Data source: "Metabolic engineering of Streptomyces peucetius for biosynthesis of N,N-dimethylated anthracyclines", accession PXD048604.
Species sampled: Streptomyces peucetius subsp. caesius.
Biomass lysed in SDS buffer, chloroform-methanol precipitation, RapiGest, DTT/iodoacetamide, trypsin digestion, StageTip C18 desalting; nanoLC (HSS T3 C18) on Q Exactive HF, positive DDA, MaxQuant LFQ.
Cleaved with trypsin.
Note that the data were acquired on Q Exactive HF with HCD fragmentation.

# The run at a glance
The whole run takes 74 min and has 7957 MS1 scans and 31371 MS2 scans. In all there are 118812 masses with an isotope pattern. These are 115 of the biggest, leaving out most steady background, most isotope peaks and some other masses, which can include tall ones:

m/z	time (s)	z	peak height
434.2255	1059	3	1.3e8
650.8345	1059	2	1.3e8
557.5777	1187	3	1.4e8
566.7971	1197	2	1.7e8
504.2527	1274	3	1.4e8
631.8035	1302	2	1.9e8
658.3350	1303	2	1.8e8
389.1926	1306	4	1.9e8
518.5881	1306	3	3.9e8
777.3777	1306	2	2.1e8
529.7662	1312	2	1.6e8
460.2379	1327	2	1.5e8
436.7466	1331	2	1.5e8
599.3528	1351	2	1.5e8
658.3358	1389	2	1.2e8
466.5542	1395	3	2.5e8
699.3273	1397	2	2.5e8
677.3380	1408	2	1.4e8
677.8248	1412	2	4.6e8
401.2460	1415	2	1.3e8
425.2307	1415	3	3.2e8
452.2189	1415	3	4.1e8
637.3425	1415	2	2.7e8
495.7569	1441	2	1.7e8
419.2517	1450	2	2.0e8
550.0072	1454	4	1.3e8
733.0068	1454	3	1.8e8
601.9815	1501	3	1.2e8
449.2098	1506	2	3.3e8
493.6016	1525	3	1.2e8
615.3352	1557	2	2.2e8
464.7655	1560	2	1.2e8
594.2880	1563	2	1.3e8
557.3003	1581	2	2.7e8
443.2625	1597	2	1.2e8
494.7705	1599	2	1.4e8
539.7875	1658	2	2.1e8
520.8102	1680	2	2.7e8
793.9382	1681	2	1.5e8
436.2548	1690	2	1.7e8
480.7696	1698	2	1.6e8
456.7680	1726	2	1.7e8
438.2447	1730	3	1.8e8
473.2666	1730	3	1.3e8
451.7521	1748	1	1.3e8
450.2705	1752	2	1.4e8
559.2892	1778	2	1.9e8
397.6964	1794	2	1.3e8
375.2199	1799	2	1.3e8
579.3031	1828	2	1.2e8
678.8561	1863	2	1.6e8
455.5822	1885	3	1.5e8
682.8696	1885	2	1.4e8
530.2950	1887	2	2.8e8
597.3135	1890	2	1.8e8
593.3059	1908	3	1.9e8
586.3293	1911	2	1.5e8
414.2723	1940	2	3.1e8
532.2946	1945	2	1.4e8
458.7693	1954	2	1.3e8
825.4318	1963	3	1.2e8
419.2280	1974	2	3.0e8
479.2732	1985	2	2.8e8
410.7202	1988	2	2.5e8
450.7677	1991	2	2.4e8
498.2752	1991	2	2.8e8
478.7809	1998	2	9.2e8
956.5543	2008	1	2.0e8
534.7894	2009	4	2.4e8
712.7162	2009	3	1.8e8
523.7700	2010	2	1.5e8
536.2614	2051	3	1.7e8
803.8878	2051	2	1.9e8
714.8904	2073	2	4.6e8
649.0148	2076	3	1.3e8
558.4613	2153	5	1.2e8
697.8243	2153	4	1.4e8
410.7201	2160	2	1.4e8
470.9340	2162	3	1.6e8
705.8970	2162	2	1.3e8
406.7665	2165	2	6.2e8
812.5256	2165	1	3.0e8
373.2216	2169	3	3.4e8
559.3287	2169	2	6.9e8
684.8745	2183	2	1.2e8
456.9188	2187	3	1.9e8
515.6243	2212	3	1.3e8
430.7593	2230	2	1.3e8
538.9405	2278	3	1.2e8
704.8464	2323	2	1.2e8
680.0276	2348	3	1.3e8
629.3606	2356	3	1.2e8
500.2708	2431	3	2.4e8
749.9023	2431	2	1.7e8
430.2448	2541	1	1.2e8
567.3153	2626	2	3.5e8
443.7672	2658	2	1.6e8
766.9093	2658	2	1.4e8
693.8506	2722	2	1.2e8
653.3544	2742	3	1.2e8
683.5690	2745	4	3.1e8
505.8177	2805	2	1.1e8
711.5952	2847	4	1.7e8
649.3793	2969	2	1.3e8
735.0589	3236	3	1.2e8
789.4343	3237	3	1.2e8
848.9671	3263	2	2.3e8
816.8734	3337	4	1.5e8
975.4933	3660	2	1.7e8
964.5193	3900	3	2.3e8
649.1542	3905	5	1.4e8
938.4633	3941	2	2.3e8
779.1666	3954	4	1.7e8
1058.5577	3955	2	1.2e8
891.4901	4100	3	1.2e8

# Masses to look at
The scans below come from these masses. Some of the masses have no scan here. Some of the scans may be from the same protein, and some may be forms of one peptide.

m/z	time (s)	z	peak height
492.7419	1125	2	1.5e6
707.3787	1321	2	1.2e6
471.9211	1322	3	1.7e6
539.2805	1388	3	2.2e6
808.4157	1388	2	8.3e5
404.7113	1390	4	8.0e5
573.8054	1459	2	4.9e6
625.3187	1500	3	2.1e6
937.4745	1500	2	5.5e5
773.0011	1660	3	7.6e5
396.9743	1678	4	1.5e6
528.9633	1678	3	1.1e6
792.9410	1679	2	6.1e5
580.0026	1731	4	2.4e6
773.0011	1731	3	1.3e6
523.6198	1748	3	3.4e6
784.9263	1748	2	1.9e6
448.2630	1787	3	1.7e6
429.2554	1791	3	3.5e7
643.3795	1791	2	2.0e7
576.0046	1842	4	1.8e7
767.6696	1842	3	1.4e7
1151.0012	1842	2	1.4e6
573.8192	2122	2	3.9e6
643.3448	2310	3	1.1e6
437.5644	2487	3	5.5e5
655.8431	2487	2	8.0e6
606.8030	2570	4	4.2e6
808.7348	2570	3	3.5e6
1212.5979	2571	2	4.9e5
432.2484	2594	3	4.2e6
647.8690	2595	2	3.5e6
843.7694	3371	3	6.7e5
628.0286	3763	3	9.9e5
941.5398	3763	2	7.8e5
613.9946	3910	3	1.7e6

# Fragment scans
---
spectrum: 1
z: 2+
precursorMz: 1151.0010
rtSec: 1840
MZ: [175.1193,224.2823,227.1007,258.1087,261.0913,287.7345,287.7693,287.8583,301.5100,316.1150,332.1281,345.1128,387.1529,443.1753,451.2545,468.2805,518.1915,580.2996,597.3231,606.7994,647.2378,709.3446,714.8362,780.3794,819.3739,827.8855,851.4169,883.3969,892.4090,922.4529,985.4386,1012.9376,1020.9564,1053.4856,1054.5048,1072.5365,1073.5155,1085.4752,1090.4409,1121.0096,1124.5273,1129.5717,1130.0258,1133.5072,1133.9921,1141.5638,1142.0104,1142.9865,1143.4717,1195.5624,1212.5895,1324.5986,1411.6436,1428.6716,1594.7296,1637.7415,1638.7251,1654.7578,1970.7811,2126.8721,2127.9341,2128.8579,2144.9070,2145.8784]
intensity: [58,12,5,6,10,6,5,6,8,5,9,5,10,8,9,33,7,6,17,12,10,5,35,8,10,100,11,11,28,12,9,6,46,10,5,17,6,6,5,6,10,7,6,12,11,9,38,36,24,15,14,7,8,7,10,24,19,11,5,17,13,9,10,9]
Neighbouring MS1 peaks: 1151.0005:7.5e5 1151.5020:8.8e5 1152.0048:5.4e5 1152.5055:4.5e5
Assignment: MEAGEEPESEAAMAAAEEHRR [0.99]
Marked peaks: y1 at 175.1193, int EP at 227.1007, int EAG at 258.1087, b2 at 261.0913, int GEE at 316.1150, b3 at 332.1281, int EAGE at 387.1529, int EPES at 443.1753, y3-NH3 at 451.2545, y3 at 468.2805, b5 at 518.1915, y4-NH3 at 580.2996, y4 at 597.3231, y11^2+ at 606.7994, b6 at 647.2378, y5-NH3 at 709.3446, y13^2+ at 714.8362, y6-NH3 at 780.3794, y15-NH3^2+ at 819.3739, y15^2+ at 827.8855, y7-NH3 at 851.4169, y16-H2O^2+ at 883.3969, y16^2+ at 892.4090, y8-NH3 at 922.4529, y18^2+ at 985.4386, y19^2+ at 1020.9564, y9-NH3 at 1053.4856, y20^2+ at 1085.4752, y10-NH3 at 1124.5273, y10 at 1141.5638, y11-NH3 at 1195.5624, y11 at 1212.5895, y12-NH3 at 1324.5986, y13-NH3 at 1411.6436, y13 at 1428.6716, y15-NH3 at 1637.7415, y15 at 1654.7578, b19 at 1970.7811, b20 at 2126.8721

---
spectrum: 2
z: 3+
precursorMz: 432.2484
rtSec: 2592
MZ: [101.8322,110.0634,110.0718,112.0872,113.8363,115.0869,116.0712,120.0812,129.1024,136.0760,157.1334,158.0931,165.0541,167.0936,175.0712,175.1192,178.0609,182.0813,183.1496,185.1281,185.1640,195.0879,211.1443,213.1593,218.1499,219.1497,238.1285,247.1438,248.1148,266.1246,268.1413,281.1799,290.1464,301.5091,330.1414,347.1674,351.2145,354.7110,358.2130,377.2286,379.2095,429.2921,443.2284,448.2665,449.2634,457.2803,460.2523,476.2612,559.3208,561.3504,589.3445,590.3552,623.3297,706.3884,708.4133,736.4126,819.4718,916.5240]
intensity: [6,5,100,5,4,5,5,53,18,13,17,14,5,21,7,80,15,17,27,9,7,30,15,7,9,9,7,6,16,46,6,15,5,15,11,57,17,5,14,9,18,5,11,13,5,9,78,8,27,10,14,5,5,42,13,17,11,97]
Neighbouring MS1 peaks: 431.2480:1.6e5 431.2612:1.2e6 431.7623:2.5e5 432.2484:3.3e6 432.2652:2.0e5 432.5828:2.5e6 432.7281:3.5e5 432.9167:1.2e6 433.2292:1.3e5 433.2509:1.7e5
Assignment: LAGHPIFVIGDR [0.99]
Marked peaks: immonium H at 110.0718, immonium R-NH3 at 112.0872, immonium F at 120.0812, a2 at 157.1334, y1-NH3 at 158.0931, int GH-CO at 167.0936, y1 at 175.1192, int PI-CO at 183.1496, b2 at 185.1281, int VI-CO at 185.1640, int GH at 195.0879, int PI at 211.1443, int VI at 213.1593, int FV-CO at 219.1497, int FV at 247.1438, int AGH at 266.1246, y2 at 290.1464, y3-NH3 at 330.1414, y3 at 347.1674, a4 at 351.2145, int PIF at 358.2130, b4 at 379.2095, y4-NH3 at 443.2284, a5 at 448.2665, int PIFV at 457.2803, y4 at 460.2523, b5 at 476.2612, y5 at 559.3208, a6 at 561.3504, b6 at 589.3445, y6 at 706.3884, b7 at 736.4126, y7 at 819.4718, y8 at 916.5240

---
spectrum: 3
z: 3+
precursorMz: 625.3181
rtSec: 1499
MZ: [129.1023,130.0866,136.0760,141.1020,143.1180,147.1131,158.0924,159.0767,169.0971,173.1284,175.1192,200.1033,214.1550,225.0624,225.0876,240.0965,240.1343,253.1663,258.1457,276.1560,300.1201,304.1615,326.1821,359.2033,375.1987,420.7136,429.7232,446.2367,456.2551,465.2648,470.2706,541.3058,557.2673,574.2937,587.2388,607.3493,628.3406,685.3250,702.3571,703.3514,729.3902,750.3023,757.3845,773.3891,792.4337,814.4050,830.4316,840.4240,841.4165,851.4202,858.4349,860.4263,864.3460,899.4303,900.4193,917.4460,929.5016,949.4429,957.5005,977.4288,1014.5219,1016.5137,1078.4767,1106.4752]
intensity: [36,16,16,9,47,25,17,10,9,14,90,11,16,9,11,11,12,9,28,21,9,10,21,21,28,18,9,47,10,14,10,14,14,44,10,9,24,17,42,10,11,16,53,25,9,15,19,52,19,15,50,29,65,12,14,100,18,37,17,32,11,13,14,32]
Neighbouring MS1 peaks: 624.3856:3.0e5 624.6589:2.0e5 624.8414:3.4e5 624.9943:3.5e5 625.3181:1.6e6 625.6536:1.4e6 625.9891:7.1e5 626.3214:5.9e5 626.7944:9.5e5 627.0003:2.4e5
Assignment: LRAEASETVGSAQQAAER [0.99]
Marked peaks: y1-NH3 at 158.0924, int AS at 159.0767, y1 at 175.1192, int AQ at 200.1033, int TVG-H2O at 240.1343, b2-NH3 at 253.1663, int TVG at 258.1457, y2 at 304.1615, y3 at 375.1987, b8-H2O^2+ at 420.7136, b8^2+ at 429.7232, y4 at 446.2367, b4 at 470.2706, b5 at 541.3058, y5-NH3 at 557.2673, y5 at 574.2937, b6 at 628.3406, y6-NH3 at 685.3250, y6 at 702.3571, a7 at 729.3902, b7 at 757.3845, y7 at 773.3891, a8 at 830.4316, b8-H2O at 840.4240, b8 at 858.4349, y8 at 860.4263, y9-H2O at 899.4303, y9-NH3 at 900.4193, y9 at 917.4460, a9 at 929.5016, b9 at 957.5005, b10 at 1014.5219, y10 at 1016.5137

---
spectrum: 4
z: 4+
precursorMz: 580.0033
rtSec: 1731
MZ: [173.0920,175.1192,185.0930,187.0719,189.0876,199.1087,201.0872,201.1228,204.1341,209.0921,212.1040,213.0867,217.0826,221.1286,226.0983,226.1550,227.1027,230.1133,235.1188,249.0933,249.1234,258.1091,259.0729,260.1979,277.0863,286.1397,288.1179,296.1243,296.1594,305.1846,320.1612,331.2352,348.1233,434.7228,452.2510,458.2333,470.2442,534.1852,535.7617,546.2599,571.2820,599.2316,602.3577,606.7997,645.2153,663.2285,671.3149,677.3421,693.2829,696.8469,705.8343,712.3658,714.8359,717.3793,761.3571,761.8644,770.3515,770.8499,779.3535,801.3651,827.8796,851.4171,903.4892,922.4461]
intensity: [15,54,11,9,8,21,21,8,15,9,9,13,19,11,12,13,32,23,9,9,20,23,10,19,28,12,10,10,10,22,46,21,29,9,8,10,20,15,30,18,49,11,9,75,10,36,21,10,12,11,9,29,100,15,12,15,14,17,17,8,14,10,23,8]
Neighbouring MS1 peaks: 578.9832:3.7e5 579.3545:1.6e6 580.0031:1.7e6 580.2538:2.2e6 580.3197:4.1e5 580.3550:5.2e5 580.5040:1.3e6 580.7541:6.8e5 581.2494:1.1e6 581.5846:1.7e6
Compared with scan 1, the neutral mass is about 16.00 Da heavier. Shared peaks include that scan's y1, y11^2+, y13^2+ and y15^2+. Shifted by that mass: that scan's b2 to 277.0863, b3 to 348.1233, b5 to 534.1852, b6 to 663.2285.
Assignment: M(+15.99)EAGEEPESEAAMAAAEEHRR [0.99]
Marked peaks: int EA-CO at 173.0920, y1 at 175.1192, int GE at 187.0719, int ES-CO at 189.0876, int EP-CO at 199.1087, int EA at 201.0872, int EP-H2O at 209.0921, b2-CH4SO at 213.0867, int ES at 217.0826, int EP at 227.1027, a2 at 249.0933, int EAG at 258.1091, b2-H2O at 259.0729, b2 at 277.0863, int SEA at 288.1179, b3 at 348.1233, y7^2+ at 434.7228, y8^2+ at 470.2442, b5 at 534.1852, y9^2+ at 535.7617, y10^2+ at 571.2820, b6-CH4SO at 599.2316, y11^2+ at 606.7997, b6-H2O at 645.2153, b6 at 663.2285, y12^2+ at 671.3149, y13-H2O^2+ at 705.8343, y13^2+ at 714.8359, y14-H2O^2+ at 770.3515, y14-NH3^2+ at 770.8499, y14^2+ at 779.3535, y15^2+ at 827.8796, y7-NH3 at 851.4171, y8-NH3 at 922.4461

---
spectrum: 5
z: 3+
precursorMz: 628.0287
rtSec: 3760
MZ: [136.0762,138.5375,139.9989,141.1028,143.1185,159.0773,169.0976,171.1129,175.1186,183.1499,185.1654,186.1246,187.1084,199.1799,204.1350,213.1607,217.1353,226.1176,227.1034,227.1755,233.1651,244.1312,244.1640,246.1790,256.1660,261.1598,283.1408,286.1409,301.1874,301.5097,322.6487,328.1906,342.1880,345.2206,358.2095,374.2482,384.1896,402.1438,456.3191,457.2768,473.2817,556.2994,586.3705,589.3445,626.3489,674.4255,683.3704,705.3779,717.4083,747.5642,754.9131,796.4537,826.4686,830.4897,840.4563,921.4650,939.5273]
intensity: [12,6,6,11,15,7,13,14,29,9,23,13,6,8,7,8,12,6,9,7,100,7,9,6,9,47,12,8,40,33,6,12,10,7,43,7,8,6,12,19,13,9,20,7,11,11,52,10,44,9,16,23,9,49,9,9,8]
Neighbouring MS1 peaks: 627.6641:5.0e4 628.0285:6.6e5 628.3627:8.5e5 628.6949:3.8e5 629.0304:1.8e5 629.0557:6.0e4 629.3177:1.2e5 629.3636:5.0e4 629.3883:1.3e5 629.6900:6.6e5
Assignment: VAVNATPANTLLMLQAVR [0.90]
From: Deoxyribose-phosphate aldolase (deoC, A0ABY6IHY5)
Marked peaks: a2 at 143.1185, b2 at 171.1129, y1 at 175.1186, int PAN at 283.1408, y3 at 345.2206, int NATP at 384.1896, y4 at 473.2817, b6 at 556.2994, y5 at 586.3705, y6 at 717.4083, y7 at 830.4897, b10-H2O at 921.4650

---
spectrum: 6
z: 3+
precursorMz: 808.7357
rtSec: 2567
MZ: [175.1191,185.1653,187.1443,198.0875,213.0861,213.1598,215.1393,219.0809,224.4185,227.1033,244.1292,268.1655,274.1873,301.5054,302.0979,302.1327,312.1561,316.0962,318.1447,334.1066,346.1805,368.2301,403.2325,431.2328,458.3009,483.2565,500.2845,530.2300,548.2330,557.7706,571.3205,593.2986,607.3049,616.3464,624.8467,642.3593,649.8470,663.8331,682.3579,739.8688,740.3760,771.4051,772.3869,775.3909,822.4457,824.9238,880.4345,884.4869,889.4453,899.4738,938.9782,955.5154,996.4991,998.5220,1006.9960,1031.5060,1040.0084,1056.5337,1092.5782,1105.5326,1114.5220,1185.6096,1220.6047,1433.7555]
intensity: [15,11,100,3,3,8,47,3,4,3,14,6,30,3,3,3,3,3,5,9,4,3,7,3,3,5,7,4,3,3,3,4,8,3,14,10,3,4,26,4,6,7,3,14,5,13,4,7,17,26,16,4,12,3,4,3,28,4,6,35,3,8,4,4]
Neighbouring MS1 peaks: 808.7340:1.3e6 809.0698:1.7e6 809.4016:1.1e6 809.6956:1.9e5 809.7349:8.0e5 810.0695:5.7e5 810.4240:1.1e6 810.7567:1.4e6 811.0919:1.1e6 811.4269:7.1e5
Assignment: TLMSDVEVADDRHAIEAAPEVR [0.99]
Marked peaks: y1 at 175.1191, a2 at 187.1443, b2 at 215.1393, int MS at 219.0809, int PE at 227.1033, y2 at 274.1873, int ADD at 302.0979, int SDV at 302.1327, int MSD-H2O at 316.0962, int MSD at 334.1066, b3 at 346.1805, y3 at 403.2325, y4-NH3 at 483.2565, y4 at 500.2845, b5-H2O at 530.2300, b5 at 548.2330, y5 at 571.3205, y11^2+ at 624.8467, y6 at 642.3593, y12^2+ at 682.3579, y13^2+ at 739.8688, y13^2+ isotope at 740.3760, y7 at 771.4051, y14^2+ at 775.3909, y15^2+ at 824.9238, y16-H2O^2+ at 880.4345, y8 at 884.4869, y16^2+ at 889.4453, y17^2+ at 938.9782, y9 at 955.5154, y18^2+ at 996.4991, y19-NH3^2+ at 1031.5060, y19^2+ at 1040.0084, y10 at 1092.5782, y20^2+ at 1105.5326

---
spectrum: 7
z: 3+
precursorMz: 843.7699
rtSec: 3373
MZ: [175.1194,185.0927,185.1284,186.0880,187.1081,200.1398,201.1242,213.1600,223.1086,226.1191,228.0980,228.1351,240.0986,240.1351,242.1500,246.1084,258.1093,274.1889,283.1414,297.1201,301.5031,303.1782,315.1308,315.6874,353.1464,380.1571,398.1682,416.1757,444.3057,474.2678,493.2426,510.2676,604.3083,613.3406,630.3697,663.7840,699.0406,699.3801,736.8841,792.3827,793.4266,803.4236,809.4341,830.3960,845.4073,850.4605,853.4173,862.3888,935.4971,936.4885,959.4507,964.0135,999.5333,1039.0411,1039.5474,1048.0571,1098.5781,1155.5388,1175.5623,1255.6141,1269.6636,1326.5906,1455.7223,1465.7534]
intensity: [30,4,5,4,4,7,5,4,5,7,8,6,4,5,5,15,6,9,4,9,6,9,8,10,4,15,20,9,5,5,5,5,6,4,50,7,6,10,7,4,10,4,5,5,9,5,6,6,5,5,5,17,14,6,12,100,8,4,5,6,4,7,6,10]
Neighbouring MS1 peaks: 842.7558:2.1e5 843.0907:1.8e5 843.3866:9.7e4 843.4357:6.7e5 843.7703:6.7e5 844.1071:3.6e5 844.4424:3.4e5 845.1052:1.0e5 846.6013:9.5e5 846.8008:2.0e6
Assignment: TGSSTPAGGNLLWSANAVVDGEIRR via the M+1 peak [0.90]
Marked peaks: y1 at 175.1194, int AN at 186.0880, int NL-CO at 200.1398, int PAG at 226.1191, b3-H2O at 228.0980, int NL at 228.1351, b3 at 246.1084, int PAGG at 283.1414, b4-H2O at 315.1308, y5^2+ at 315.6874, b5-H2O at 416.1757, y3 at 444.3057, int PAGGNL at 510.2676, y5-NH3 at 613.3406, y5 at 630.3697, y13^2+ at 736.8841, y14^2+ at 793.4266, y17^2+ at 935.4971, y18^2+ at 964.0135, y19^2+ at 999.5333, y20-H2O^2+ at 1039.0411, y20-NH3^2+ at 1039.5474, y20^2+ at 1048.0571, y21^2+ at 1098.5781, y12-NH3 at 1269.6636, y13-NH3 at 1455.7223

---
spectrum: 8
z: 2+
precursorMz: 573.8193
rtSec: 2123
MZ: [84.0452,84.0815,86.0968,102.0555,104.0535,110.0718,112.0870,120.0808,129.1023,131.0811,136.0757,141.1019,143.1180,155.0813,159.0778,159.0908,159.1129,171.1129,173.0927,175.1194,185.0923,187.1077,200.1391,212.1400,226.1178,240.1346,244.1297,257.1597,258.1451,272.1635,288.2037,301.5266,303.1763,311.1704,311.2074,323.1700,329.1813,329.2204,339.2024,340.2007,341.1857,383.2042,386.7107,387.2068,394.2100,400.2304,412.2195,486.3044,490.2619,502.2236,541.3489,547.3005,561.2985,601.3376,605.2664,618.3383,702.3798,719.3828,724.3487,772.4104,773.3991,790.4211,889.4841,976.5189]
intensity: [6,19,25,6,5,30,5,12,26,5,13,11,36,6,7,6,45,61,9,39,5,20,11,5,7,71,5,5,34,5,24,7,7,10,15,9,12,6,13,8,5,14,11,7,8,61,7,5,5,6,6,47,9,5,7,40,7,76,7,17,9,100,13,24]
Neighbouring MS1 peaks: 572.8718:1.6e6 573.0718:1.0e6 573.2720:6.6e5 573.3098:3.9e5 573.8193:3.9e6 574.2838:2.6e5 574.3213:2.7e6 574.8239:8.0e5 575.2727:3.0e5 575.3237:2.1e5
Assignment: VASVATAFPAGR [0.99]
From: Deoxyribose-phosphate aldolase (deoC, A0ABY6IHY5)
Marked peaks: immonium R-NH3 at 112.0870, immonium F at 120.0808, int AS-CO at 131.0811, a2 at 143.1180, int AT-H2O at 155.0813, int AS at 159.0778, int SV-CO at 159.1129, b2 at 171.1129, int AT at 173.0927, y1 at 175.1194, int SV at 187.1077, int PAG at 226.1178, b3-H2O at 240.1346, int ATA at 244.1297, b3 at 258.1451, y3 at 303.1763, int ASVA at 329.1813, b4-H2O at 339.2024, y4-NH3 at 383.2042, y8-H2O^2+ at 386.7107, y4 at 400.2304, y5 at 547.3005, y6 at 618.3383, y7 at 719.3828, y8-H2O at 772.4104, y8-NH3 at 773.3991, y8 at 790.4211, y9 at 889.4841, y10 at 976.5189

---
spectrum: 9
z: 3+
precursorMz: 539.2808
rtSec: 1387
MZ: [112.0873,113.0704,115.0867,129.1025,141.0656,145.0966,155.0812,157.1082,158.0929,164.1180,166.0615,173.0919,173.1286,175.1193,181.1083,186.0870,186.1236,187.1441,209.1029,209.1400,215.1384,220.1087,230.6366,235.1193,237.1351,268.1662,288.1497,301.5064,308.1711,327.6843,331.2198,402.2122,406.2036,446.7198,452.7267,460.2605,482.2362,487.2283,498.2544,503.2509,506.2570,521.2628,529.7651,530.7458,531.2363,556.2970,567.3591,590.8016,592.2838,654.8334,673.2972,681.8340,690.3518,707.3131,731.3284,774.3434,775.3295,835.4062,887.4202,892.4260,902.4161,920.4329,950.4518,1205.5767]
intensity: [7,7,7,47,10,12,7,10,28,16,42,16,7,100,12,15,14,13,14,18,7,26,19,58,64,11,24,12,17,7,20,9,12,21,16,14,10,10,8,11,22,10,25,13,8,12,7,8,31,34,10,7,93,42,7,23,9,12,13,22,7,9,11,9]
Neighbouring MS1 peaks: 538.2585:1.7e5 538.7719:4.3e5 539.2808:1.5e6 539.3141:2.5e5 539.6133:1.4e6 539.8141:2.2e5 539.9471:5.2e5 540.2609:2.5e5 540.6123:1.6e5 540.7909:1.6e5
Assignment: VHAAGVNPTDRWHR [0.90]
Marked peaks: immonium R-NH3 at 112.0873, y1-H2O at 157.1082, y1-NH3 at 158.0929, y1 at 175.1193, a2 at 209.1400, b2 at 237.1351, b3 at 308.1711, y4^2+ at 327.6843, y3 at 498.2544, y13^3+ at 506.2570, y9^2+ at 590.8016, y11^2+ at 654.8334, y12-NH3^2+ at 681.8340, y12^2+ at 690.3518, y7-NH3 at 950.4518

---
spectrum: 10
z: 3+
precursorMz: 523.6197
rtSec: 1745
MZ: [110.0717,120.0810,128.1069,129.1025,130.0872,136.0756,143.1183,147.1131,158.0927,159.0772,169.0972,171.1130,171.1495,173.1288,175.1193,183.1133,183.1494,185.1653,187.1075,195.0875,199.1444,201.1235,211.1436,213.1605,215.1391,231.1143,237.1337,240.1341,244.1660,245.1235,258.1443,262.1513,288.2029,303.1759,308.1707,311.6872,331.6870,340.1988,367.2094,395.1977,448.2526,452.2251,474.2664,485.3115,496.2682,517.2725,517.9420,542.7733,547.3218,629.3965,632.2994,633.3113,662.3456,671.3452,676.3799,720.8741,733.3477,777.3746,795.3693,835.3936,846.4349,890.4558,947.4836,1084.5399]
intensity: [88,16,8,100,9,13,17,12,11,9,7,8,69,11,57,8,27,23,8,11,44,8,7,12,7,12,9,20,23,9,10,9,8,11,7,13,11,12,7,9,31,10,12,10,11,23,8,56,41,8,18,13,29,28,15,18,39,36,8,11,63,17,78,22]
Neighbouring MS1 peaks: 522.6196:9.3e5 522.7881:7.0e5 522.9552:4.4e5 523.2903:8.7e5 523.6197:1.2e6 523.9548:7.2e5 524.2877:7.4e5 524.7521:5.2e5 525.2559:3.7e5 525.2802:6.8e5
Assignment: KVSAVHGLDDVSVSR [0.99]
Marked peaks: immonium H at 110.0717, int AV-CO at 143.1183, y1-NH3 at 158.0927, int SA at 159.0772, int VS-H2O at 169.0972, int AV at 171.1130, y1 at 175.1193, int VS at 187.1075, int HG at 195.0875, b2-NH3 at 211.1436, int VH at 237.1337, int VSA-H2O at 240.1341, y2-NH3 at 245.1235, int VSA at 258.1443, y2 at 262.1513, b6-NH3^2+ at 303.1759, int AVH at 308.1707, b6^2+ at 311.6872, b7-NH3^2+ at 331.6870, b7^2+ at 340.1988, y4 at 448.2526, b5 at 485.3115, precursor-NH3^3+ at 517.9420, y10^2+ at 542.7733, y5 at 547.3218, y6 at 662.3456, y13^2+ at 671.3452, y14^2+ at 720.8741, y7 at 777.3746, y8 at 890.4558, y9 at 947.4836, y10 at 1084.5399

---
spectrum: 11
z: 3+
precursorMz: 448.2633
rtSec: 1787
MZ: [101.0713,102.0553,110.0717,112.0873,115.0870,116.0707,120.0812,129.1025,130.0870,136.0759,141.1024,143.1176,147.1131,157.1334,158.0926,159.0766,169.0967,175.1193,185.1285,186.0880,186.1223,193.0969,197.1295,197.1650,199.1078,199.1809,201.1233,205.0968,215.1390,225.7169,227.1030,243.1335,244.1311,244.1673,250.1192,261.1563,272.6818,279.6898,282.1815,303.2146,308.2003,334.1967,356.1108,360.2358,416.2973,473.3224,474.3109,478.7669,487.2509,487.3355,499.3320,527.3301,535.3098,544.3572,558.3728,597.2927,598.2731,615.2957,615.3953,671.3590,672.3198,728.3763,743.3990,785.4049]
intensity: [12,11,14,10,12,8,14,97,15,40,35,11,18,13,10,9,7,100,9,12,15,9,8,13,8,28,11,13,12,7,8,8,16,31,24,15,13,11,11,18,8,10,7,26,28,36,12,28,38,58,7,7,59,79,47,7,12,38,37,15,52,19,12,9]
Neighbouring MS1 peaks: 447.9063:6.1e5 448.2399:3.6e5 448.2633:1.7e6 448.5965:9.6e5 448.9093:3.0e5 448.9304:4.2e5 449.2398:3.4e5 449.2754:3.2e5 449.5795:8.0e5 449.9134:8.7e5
Assignment: KLEEDLAAIK(+57.02)R [0.65]; alternatively K(+57.02)LEEDLAAIKR [0.05]; alternatively something unlisted [0.30]
The fragments leave the site open.
Marked peaks, assuming the first: immonium E at 102.0553, immonium R-NH3 at 112.0873, y1-NH3 at 158.0926, y1 at 175.1193, y4^2+ at 272.6818, y5^2+ at 308.2003, y2 at 360.2358, y3 at 473.3224, y4-NH3 at 527.3301, y4 at 544.3572, b5-H2O at 597.2927, b5-NH3 at 598.2731, b5 at 615.2957, y5 at 615.3953, b6 at 728.3763

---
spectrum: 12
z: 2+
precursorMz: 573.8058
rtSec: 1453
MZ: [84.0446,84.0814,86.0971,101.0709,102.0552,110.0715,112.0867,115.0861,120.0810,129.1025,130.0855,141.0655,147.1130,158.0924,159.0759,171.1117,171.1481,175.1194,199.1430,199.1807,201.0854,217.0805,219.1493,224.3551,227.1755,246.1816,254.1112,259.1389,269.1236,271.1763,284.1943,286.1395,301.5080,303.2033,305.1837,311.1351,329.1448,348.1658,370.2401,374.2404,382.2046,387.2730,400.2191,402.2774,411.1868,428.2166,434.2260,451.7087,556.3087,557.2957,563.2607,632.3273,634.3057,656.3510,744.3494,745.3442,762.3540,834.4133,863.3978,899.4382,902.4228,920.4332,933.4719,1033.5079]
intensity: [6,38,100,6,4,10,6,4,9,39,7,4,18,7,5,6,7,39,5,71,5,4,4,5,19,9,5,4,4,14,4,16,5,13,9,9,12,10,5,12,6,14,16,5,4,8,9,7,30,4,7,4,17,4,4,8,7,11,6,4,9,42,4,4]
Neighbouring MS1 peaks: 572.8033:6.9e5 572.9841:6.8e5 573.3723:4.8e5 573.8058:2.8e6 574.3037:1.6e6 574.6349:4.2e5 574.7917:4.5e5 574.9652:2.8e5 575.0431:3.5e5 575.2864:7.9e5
Assignment: LLGTQAEESAK [0.99]
Marked peaks: immonium E-H2O at 84.0446, immonium K-NH3 at 84.0814, immonium L/I at 86.0971, immonium Q at 101.0709, immonium E at 102.0552, y1-H2O at 129.1025, y1-NH3 at 130.0855, int GT-H2O at 141.0655, y1 at 147.1130, int GT at 159.0759, int LG at 171.1117, a2 at 199.1807, int AE at 201.0854, int ES at 217.0805, b2 at 227.1755, b3 at 284.1943, y3 at 305.1837, int QAE-H2O at 311.1351, int QAE at 329.1448, int LGTQ at 400.2191, y4 at 434.2260, y9-H2O^2+ at 451.7087, y5 at 563.2607, y6 at 634.3057, y7-H2O at 744.3494, y7-NH3 at 745.3442, y7 at 762.3540, y8 at 863.3978, y9-H2O at 902.4228, y9 at 920.4332, y10 at 1033.5079

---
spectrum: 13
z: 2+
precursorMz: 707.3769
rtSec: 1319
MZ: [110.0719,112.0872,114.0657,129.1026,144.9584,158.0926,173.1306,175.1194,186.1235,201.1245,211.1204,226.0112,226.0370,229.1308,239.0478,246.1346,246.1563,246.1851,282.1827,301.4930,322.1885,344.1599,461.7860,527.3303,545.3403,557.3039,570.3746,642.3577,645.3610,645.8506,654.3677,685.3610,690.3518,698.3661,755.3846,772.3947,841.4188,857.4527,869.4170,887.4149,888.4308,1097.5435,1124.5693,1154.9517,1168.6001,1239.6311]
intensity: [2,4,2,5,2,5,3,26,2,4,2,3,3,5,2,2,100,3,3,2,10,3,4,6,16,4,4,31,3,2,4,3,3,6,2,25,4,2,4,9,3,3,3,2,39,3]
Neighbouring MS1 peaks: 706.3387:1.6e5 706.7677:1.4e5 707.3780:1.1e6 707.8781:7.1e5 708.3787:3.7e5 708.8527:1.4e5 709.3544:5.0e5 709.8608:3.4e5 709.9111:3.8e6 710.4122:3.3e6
Assignment: VTVARDGGTPVDAR [0.90]
From: Phosphocarrier protein HPr (OGH68_01940, A0ABY6I063)
Marked peaks: immonium R-NH3 at 112.0872, y1-NH3 at 158.0926, a2 at 173.1306, y1 at 175.1194, b2 at 201.1245, y2-NH3 at 229.1308, y2 at 246.1563, b3-H2O at 282.1827, y3-NH3 at 344.1599, b5 at 527.3303, y5 at 557.3039, b6 at 642.3577, precursor-H2O^2+ at 698.3661, y8 at 772.3947, b9 at 857.4527, y9-H2O at 869.4170, y9 at 887.4149, y11-NH3 at 1097.5435, b12 at 1168.6001, b13 at 1239.6311

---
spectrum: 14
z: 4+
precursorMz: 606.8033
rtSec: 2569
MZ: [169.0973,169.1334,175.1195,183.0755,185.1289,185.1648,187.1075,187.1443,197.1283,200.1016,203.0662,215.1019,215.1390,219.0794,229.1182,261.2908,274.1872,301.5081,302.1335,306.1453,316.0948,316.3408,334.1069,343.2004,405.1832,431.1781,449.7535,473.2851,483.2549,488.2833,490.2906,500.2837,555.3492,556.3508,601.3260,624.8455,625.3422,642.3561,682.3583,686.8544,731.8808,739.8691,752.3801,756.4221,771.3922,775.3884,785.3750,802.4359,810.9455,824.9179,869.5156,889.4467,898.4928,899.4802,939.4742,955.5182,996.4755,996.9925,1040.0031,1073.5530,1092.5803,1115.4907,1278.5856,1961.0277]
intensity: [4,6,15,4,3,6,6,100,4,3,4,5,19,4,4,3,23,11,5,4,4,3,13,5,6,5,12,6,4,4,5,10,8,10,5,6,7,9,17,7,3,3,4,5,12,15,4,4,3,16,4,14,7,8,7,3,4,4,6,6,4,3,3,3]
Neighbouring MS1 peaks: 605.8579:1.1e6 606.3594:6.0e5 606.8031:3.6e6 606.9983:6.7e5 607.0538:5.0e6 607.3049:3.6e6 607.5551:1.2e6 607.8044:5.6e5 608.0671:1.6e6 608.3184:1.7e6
The same neutral mass as scan 6, in a different charge state and at about the same time. Shared peaks include that scan's y10, y11^2+, y12^2+, y13^2+, y14^2+, y15^2+, y16^2+ and y19^2+.
Assignment: TLMSDVEVADDRHAIEAAPEVR [0.99]
Marked peaks: int AP at 169.0973, y1 at 175.1195, int AI at 185.1289, int DV-CO at 187.1075, a2 at 187.1443, b2-H2O at 197.1283, int SD at 203.0662, int DV at 215.1019, b2 at 215.1390, int MS at 219.0794, int VE at 229.1182, y2 at 274.1872, int SDV at 302.1335, int MSD-H2O at 316.0948, int MSD at 334.1069, int SDVE at 431.1781, y4-NH3 at 483.2549, y4 at 500.2837, y11^2+ at 624.8455, y11^2+ isotope at 625.3422, y6 at 642.3561, y12^2+ at 682.3583, y13^2+ at 739.8691, y7 at 771.3922, y14^2+ at 775.3884, y15^2+ at 824.9179, y16^2+ at 889.4467, y9 at 955.5182, y18^2+ at 996.4755, y19^2+ at 1040.0031, y10 at 1092.5803

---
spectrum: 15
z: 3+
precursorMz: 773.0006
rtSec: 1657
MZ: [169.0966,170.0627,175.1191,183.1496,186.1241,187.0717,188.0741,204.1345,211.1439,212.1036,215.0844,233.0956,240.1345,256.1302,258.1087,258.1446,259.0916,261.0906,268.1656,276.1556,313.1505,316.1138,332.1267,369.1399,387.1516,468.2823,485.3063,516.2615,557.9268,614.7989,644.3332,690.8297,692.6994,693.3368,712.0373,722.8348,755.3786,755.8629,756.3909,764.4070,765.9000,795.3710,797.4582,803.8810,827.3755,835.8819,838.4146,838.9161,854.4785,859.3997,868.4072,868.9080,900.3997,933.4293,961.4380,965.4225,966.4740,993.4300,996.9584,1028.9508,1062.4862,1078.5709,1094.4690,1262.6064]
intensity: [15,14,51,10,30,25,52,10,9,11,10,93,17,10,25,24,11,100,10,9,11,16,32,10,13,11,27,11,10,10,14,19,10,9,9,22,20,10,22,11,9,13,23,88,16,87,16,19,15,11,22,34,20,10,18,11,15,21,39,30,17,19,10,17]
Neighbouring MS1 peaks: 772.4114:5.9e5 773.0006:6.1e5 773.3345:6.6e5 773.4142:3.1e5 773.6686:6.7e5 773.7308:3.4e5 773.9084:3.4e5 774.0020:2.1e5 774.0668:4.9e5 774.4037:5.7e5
Compared with scan 1, this peptide measures about 15.99 Da heavier. Recurring here: scan 1's b2, b3, y1 and y3. Shifted by that mass, divided by the ion's charge: scan 1's y11^2+ to 614.7989, y13^2+ to 722.8348, y15^2+ to 835.8819, y16^2+ to 900.3997, y18^2+ to 993.4300.
Assignment: MEAGEEPESEAAM(+15.99)AAAEEHRR [0.90]
Marked peaks: y1 at 175.1191, a2 at 233.0956, int EAG at 258.1087, b2 at 261.0906, int GEE at 316.1138, b3 at 332.1267, int EAGE at 387.1516, y3 at 468.2823, y11^2+ at 614.7989, y13^2+ at 722.8348, y15-CH4SO^2+ at 803.8810, y15-NH3^2+ at 827.3755, y15^2+ at 835.8819, y16-CH4SO^2+ at 868.4072, y16-CH4SO^2+ isotope at 868.9080, y16^2+ at 900.3997, y18-CH4SO^2+ at 961.4380, y18^2+ at 993.4300, y19-CH4SO^2+ at 996.9584, y19^2+ at 1028.9508

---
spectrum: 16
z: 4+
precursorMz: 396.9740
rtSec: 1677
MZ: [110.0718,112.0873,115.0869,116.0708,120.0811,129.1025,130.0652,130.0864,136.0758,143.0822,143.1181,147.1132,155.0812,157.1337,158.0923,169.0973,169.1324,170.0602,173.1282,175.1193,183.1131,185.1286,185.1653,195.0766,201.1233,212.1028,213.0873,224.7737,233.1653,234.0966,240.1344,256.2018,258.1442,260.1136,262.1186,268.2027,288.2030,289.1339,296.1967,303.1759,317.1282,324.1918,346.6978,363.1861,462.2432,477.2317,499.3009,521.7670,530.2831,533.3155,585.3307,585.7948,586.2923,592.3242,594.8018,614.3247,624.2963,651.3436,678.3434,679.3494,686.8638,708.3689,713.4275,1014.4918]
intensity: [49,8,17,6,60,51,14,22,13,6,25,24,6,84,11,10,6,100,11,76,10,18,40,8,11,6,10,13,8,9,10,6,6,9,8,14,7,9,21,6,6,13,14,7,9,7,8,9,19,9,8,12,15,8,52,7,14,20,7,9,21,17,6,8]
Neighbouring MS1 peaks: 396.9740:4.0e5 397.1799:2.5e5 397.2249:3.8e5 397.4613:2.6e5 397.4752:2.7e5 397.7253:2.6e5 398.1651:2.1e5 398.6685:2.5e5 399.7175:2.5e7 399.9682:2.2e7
Assignment: VIAIENERIEKDR [0.90]
Marked peaks: immonium R-NH3 at 112.0873, y1-NH3 at 158.0923, y1 at 175.1193, a2 at 185.1653, a3 at 256.2018, y8-NH3^2+ at 521.7670, y8^2+ at 530.2831, y9-H2O^2+ at 585.7948, y9-NH3^2+ at 586.2923, y9^2+ at 594.8018, y10^2+ at 651.3436, y11-NH3^2+ at 678.3434, y11^2+ at 686.8638

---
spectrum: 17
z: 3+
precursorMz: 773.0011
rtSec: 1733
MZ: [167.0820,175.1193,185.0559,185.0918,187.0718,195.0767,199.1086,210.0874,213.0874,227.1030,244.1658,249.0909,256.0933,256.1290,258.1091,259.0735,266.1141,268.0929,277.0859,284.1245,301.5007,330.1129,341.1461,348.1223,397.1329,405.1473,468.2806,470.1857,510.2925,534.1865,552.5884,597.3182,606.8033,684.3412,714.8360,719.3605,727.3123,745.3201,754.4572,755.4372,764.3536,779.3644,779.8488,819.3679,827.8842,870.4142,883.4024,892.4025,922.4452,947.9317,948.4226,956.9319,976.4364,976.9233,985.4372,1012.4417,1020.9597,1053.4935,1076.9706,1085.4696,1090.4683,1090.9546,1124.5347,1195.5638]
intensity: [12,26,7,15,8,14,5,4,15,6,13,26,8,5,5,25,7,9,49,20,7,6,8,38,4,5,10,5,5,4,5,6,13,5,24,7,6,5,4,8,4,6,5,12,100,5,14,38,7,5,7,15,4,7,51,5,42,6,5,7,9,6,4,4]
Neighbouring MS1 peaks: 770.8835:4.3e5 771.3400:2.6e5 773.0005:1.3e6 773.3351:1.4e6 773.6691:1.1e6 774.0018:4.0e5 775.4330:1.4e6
Same neutral mass as scan 4, at another charge and at about the same time. Recurring here: scan 4's b2, b3, b5, y1, y11^2+, y13^2+, y14^2+ and y15^2+.
Assignment: M(+15.99)EAGEEPESEAAMAAAEEHRR [0.99]
Marked peaks: y1 at 175.1193, int GE at 187.0718, int EP-CO at 199.1086, b2-CH4SO at 213.0874, int EP at 227.1030, a2 at 249.0909, int EAG at 258.1091, b2-H2O at 259.0735, b2 at 277.0859, b3-CH4SO at 284.1245, b3-H2O at 330.1129, b4-CH4SO at 341.1461, b3 at 348.1223, b4 at 405.1473, y3 at 468.2806, b5-CH4SO at 470.1857, b5 at 534.1865, y4 at 597.3182, y11^2+ at 606.8033, y13^2+ at 714.8360, y14^2+ at 779.3644, y15-NH3^2+ at 819.3679, y15^2+ at 827.8842, y16-H2O^2+ at 883.4024, y16^2+ at 892.4025, y8-NH3 at 922.4452, y17-H2O^2+ at 947.9317, y17-NH3^2+ at 948.4226, y17^2+ at 956.9319, y18-H2O^2+ at 976.4364, y18-NH3^2+ at 976.9233, y18^2+ at 985.4372, y19-NH3^2+ at 1012.4417, y19^2+ at 1020.9597, y9-NH3 at 1053.4935, y20-NH3^2+ at 1076.9706, y20^2+ at 1085.4696, y10-NH3 at 1124.5347, y11-NH3 at 1195.5638

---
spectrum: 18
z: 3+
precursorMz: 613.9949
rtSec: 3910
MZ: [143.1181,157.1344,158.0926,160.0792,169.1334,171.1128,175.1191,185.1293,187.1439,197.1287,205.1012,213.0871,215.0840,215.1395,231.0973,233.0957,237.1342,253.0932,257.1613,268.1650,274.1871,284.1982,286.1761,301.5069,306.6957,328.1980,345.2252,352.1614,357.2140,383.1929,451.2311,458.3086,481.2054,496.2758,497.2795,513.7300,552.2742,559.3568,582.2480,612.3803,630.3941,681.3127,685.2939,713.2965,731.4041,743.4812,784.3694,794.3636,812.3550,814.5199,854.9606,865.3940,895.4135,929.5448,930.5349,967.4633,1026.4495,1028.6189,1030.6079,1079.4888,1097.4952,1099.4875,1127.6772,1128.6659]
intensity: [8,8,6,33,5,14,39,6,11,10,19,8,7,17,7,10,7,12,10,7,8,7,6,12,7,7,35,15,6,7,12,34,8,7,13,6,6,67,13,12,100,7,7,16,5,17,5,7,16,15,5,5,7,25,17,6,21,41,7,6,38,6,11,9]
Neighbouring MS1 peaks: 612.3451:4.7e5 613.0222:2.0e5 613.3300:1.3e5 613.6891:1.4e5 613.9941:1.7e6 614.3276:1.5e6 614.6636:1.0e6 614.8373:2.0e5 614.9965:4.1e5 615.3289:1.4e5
Assignment: MTEVDHVVDAIATLAVR [0.99]
Marked peaks: int AV-CO at 143.1181, int AI-CO at 157.1344, y1-NH3 at 158.0926, int AV at 171.1128, y1 at 175.1191, int AI at 185.1293, int TL-CO at 187.1439, int TL-H2O at 197.1287, a2 at 205.1012, int TE-H2O at 213.0871, b2-H2O at 215.0840, int TL at 215.1395, int TE at 231.0973, b2 at 233.0957, int HV at 237.1342, int DH at 253.0932, y2-NH3 at 257.1613, int IAT-H2O at 268.1650, y2 at 274.1871, int LAV at 284.1982, int IAT at 286.1761, y6-H2O^2+ at 306.6957, y3-NH3 at 328.1980, y3 at 345.2252, int VDH at 352.1614, int AIAT at 357.2140, int VDHV at 451.2311, y4 at 458.3086, int EVDH at 481.2054, b9^2+ at 513.7300, y5 at 559.3568, y6-H2O at 612.3803, y6 at 630.3941, a6 at 685.2939, b6 at 713.2965, y14-NH3^2+ at 731.4041, y7 at 743.4812, a7 at 784.3694, b7 at 812.3550, y8 at 814.5199, y16^2+ at 854.9606, y9 at 929.5448, b9 at 1026.4495, y10 at 1028.6189, b10-H2O at 1079.4888, b10 at 1097.4952, y11 at 1127.6772

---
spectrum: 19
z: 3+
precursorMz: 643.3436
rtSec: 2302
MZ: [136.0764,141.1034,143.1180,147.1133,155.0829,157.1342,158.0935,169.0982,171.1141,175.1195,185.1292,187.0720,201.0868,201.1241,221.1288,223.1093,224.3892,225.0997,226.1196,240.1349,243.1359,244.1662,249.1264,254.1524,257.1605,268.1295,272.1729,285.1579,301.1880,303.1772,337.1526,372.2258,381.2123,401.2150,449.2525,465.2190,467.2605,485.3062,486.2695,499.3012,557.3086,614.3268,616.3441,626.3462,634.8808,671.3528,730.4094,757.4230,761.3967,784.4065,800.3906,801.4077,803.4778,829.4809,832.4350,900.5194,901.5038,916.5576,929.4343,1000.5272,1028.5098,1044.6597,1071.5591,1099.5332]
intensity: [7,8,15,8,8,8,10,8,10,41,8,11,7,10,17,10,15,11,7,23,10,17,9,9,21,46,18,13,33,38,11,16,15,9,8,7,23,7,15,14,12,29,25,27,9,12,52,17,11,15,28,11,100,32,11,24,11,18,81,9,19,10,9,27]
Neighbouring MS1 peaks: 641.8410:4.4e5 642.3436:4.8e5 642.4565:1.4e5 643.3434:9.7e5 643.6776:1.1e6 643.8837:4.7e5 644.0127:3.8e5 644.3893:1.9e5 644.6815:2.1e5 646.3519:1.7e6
Assignment: RGTLADGEEVAVSGTLAGPK [0.99]
Marked peaks: y1 at 147.1133, b3^2+ at 158.0935, int AGP at 226.1196, y2 at 244.1662, y3 at 301.1880, y4 at 372.2258, b9^2+ at 465.2190, y5 at 485.3062, b5 at 499.3012, b6 at 614.3268, y7-NH3 at 626.3462, b7 at 671.3528, y8 at 730.4094, b8 at 800.3906, y9 at 829.4809, y10 at 900.5194, b9 at 929.4343, b10 at 1028.5098, b11 at 1099.5332

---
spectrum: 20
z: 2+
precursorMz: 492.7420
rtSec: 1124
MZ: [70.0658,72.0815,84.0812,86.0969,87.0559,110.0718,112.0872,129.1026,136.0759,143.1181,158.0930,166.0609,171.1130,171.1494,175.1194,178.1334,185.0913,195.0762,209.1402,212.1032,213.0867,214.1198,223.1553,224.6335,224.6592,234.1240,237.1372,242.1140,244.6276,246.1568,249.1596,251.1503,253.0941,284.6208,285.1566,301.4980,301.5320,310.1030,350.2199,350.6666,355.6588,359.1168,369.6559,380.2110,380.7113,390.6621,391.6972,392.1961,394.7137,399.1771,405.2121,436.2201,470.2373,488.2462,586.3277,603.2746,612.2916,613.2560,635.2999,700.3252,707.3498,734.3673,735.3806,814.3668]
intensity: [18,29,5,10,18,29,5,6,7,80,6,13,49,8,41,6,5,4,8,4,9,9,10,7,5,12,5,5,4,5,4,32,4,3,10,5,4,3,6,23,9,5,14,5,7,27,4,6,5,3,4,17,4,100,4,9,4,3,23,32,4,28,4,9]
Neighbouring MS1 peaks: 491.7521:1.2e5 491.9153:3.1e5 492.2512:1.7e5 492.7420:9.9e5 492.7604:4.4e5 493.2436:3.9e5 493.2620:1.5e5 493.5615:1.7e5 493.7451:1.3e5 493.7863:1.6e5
Assignment: AVNPDPTDR [0.99]
From: Deoxyribose-phosphate aldolase (deoC, A0ABY6IHY5)
Marked peaks: immonium P at 70.0658, immonium V at 72.0815, immonium N at 87.0559, immonium R-NH3 at 112.0872, a2 at 143.1181, y1-NH3 at 158.0930, b2 at 171.1130, y1 at 175.1194, int PD-CO at 185.0913, int NP at 212.1032, int PD at 213.0867, int VN at 214.1198, y4^2+ at 244.6276, b3 at 285.1566, y6^2+ at 350.6666, y7-NH3^2+ at 399.1771, y4-H2O at 470.2373, y4 at 488.2462, y5 at 603.2746, y6 at 700.3252, y7 at 814.3668

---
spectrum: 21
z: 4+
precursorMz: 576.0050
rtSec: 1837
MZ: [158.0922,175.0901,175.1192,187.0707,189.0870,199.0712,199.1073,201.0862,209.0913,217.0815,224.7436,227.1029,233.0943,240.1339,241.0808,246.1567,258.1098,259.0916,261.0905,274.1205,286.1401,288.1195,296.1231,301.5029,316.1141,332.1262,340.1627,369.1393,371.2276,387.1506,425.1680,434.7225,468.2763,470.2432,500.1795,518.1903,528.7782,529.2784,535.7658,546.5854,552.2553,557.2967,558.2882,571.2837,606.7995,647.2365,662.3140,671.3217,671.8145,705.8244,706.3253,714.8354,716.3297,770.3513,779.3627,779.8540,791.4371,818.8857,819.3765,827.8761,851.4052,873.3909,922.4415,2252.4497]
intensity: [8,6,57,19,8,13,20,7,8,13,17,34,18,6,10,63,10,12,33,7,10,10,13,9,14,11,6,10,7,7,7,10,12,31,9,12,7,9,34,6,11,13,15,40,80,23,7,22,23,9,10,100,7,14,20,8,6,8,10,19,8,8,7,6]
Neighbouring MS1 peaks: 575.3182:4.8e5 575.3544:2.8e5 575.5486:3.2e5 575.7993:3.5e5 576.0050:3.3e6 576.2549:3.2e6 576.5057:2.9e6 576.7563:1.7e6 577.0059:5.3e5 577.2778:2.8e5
The same neutral mass as scan 1, in a different charge state and at about the same time. Recurring here: that scan's b3, b5, b6, y1, y3, y11^2+, y13^2+ and y15^2+.
Assignment: MEAGEEPESEAAMAAAEEHRR [0.99]
Marked peaks: y1-NH3 at 158.0922, y1 at 175.1192, int GE at 187.0707, int ES-CO at 189.0870, int ES-H2O at 199.0712, int EP-CO at 199.1073, int EA at 201.0862, int EP-H2O at 209.0913, int ES at 217.0815, int EP at 227.1029, a2 at 233.0943, int EE-H2O at 241.0808, int EAG at 258.1098, int EE at 259.0916, b2 at 261.0905, int AAM at 274.1205, int SEA at 288.1195, int GEE at 316.1141, b3 at 332.1262, int EAGE at 387.1506, y7^2+ at 434.7225, y3 at 468.2763, y8^2+ at 470.2432, b5-H2O at 500.1795, b5 at 518.1903, y9^2+ at 535.7658, y15^3+ at 552.2553, y10^2+ at 571.2837, y11^2+ at 606.7995, b6 at 647.2365, y12-H2O^2+ at 662.3140, y12^2+ at 671.3217, y13-H2O^2+ at 705.8244, y13-NH3^2+ at 706.3253, y13^2+ at 714.8354, y14-H2O^2+ at 770.3513, y14^2+ at 779.3627, y15-H2O^2+ at 818.8857, y15-NH3^2+ at 819.3765, y15^2+ at 827.8761, y7-NH3 at 851.4052, y8-NH3 at 922.4415

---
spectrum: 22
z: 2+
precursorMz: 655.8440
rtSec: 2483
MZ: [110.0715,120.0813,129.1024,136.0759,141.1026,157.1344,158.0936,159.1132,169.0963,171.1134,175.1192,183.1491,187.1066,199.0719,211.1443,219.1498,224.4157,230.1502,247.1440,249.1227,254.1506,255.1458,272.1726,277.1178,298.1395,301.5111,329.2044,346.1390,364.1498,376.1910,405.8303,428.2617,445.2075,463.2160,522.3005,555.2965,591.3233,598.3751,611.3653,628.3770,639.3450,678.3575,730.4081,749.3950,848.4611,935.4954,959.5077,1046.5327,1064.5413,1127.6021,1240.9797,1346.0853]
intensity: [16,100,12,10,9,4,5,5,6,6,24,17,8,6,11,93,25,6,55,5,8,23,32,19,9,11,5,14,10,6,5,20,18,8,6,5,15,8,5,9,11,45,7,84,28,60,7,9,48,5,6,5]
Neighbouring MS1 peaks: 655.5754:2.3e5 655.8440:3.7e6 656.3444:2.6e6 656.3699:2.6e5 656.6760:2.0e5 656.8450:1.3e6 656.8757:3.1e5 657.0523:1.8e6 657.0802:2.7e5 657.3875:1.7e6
Assignment: VFESVASYGVPR [0.99]
Marked peaks: immonium F at 120.0813, immonium Y at 136.0759, y1-NH3 at 158.0936, int SV-CO at 159.1132, int SV-H2O at 169.0963, int VA at 171.1134, y1 at 175.1192, int SV at 187.1066, a2 at 219.1498, b2 at 247.1440, int FE-CO at 249.1227, int GVP at 254.1506, y2-NH3 at 255.1458, y2 at 272.1726, int FE at 277.1178, int FES-H2O at 346.1390, int FES at 364.1498, b3 at 376.1910, y4 at 428.2617, b4-H2O at 445.2075, b4 at 463.2160, y5 at 591.3233, y6 at 678.3575, y7 at 749.3950, y8 at 848.4611, y9 at 935.4954, y10-H2O at 1046.5327, y10 at 1064.5413

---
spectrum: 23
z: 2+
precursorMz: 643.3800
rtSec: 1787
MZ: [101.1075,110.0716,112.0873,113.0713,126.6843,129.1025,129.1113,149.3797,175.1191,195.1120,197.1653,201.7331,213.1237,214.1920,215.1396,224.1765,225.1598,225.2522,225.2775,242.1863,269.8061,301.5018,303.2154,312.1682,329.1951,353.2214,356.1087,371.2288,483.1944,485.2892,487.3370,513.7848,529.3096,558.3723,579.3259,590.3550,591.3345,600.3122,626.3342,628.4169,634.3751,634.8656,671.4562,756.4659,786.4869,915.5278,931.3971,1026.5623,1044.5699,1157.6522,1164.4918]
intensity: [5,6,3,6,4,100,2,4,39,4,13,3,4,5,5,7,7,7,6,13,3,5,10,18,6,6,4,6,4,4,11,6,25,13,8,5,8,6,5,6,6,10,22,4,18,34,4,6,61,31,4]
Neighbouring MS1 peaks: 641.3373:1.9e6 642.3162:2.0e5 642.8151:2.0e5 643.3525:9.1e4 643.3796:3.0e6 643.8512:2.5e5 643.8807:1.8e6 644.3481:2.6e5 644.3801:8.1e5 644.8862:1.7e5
Assignment: KLEEDLAAIKR [0.99]
Marked peaks: a1 at 101.1075, immonium R-NH3 at 112.0873, y1 at 175.1191, a2 at 214.1920, b2-H2O at 224.1765, b2-NH3 at 225.1598, b2 at 242.1863, y2 at 303.2154, b3-H2O at 353.2214, b3 at 371.2288, y4 at 487.3370, y9-H2O^2+ at 513.7848, y5 at 558.3723, y10^2+ at 579.3259, precursor-H2O^2+ at 634.3751, precursor-NH3^2+ at 634.8656, y6 at 671.4562, y7 at 786.4869, y8 at 915.5278, y9-H2O at 1026.5623, y9 at 1044.5699, y10 at 1157.6522

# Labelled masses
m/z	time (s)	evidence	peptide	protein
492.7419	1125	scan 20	AVNPDPTDR	deoC
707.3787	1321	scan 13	VTVARDGGTPVDAR	Phosphocarrier protein HPr (A0ABY6I063)
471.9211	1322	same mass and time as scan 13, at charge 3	VTVARDGGTPVDAR	Phosphocarrier protein HPr (A0ABY6I063)
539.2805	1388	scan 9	VHAAGVNPTDRWHR	-
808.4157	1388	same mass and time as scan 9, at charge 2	VHAAGVNPTDRWHR	-
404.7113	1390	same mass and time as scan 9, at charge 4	VHAAGVNPTDRWHR	-
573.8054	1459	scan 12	LLGTQAEESAK	-
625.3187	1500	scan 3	LRAEASETVGSAQQAAER	-
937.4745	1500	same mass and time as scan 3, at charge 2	LRAEASETVGSAQQAAER	-
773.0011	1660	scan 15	MEAGEEPESEAAM(+15.99)AAAEEHRR	-
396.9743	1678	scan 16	VIAIENERIEKDR	-
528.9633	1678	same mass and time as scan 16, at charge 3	VIAIENERIEKDR	-
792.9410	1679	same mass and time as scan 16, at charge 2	VIAIENERIEKDR	-
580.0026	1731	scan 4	M(+15.99)EAGEEPESEAAMAAAEEHRR	-
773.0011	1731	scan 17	M(+15.99)EAGEEPESEAAMAAAEEHRR	-
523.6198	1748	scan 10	KVSAVHGLDDVSVSR	-
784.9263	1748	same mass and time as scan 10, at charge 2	KVSAVHGLDDVSVSR	-
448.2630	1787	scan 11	KLEEDLAAIK(+57.02)R (uncertain)	-
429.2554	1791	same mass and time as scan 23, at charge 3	KLEEDLAAIKR	-
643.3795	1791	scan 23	KLEEDLAAIKR	-
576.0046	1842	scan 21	MEAGEEPESEAAMAAAEEHRR	-
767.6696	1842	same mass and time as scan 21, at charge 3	MEAGEEPESEAAMAAAEEHRR	-
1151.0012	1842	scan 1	MEAGEEPESEAAMAAAEEHRR	-
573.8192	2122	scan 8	VASVATAFPAGR	deoC
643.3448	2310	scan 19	RGTLADGEEVAVSGTLAGPK	-
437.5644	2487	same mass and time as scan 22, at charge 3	VFESVASYGVPR	-
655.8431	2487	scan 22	VFESVASYGVPR	-
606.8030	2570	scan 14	TLMSDVEVADDRHAIEAAPEVR	-
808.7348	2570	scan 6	TLMSDVEVADDRHAIEAAPEVR	-
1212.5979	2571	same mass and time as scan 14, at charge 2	TLMSDVEVADDRHAIEAAPEVR	-
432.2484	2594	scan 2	LAGHPIFVIGDR	-
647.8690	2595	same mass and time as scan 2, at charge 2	LAGHPIFVIGDR	-
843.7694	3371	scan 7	TGSSTPAGGNLLWSANAVVDGEIRR via the M+1 peak	-
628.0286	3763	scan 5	VAVNATPANTLLMLQAVR	deoC
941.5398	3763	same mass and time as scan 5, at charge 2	VAVNATPANTLLMLQAVR	deoC
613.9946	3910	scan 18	MTEVDHVVDAIATLAVR	-

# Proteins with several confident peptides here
- Scans 5, 8 and 20: 3 peptides of Deoxyribose-phosphate aldolase (deoC, A0ABY6IHY5). These scans cover residues 82-90, 119-130 and 221-238 of its 315 residues.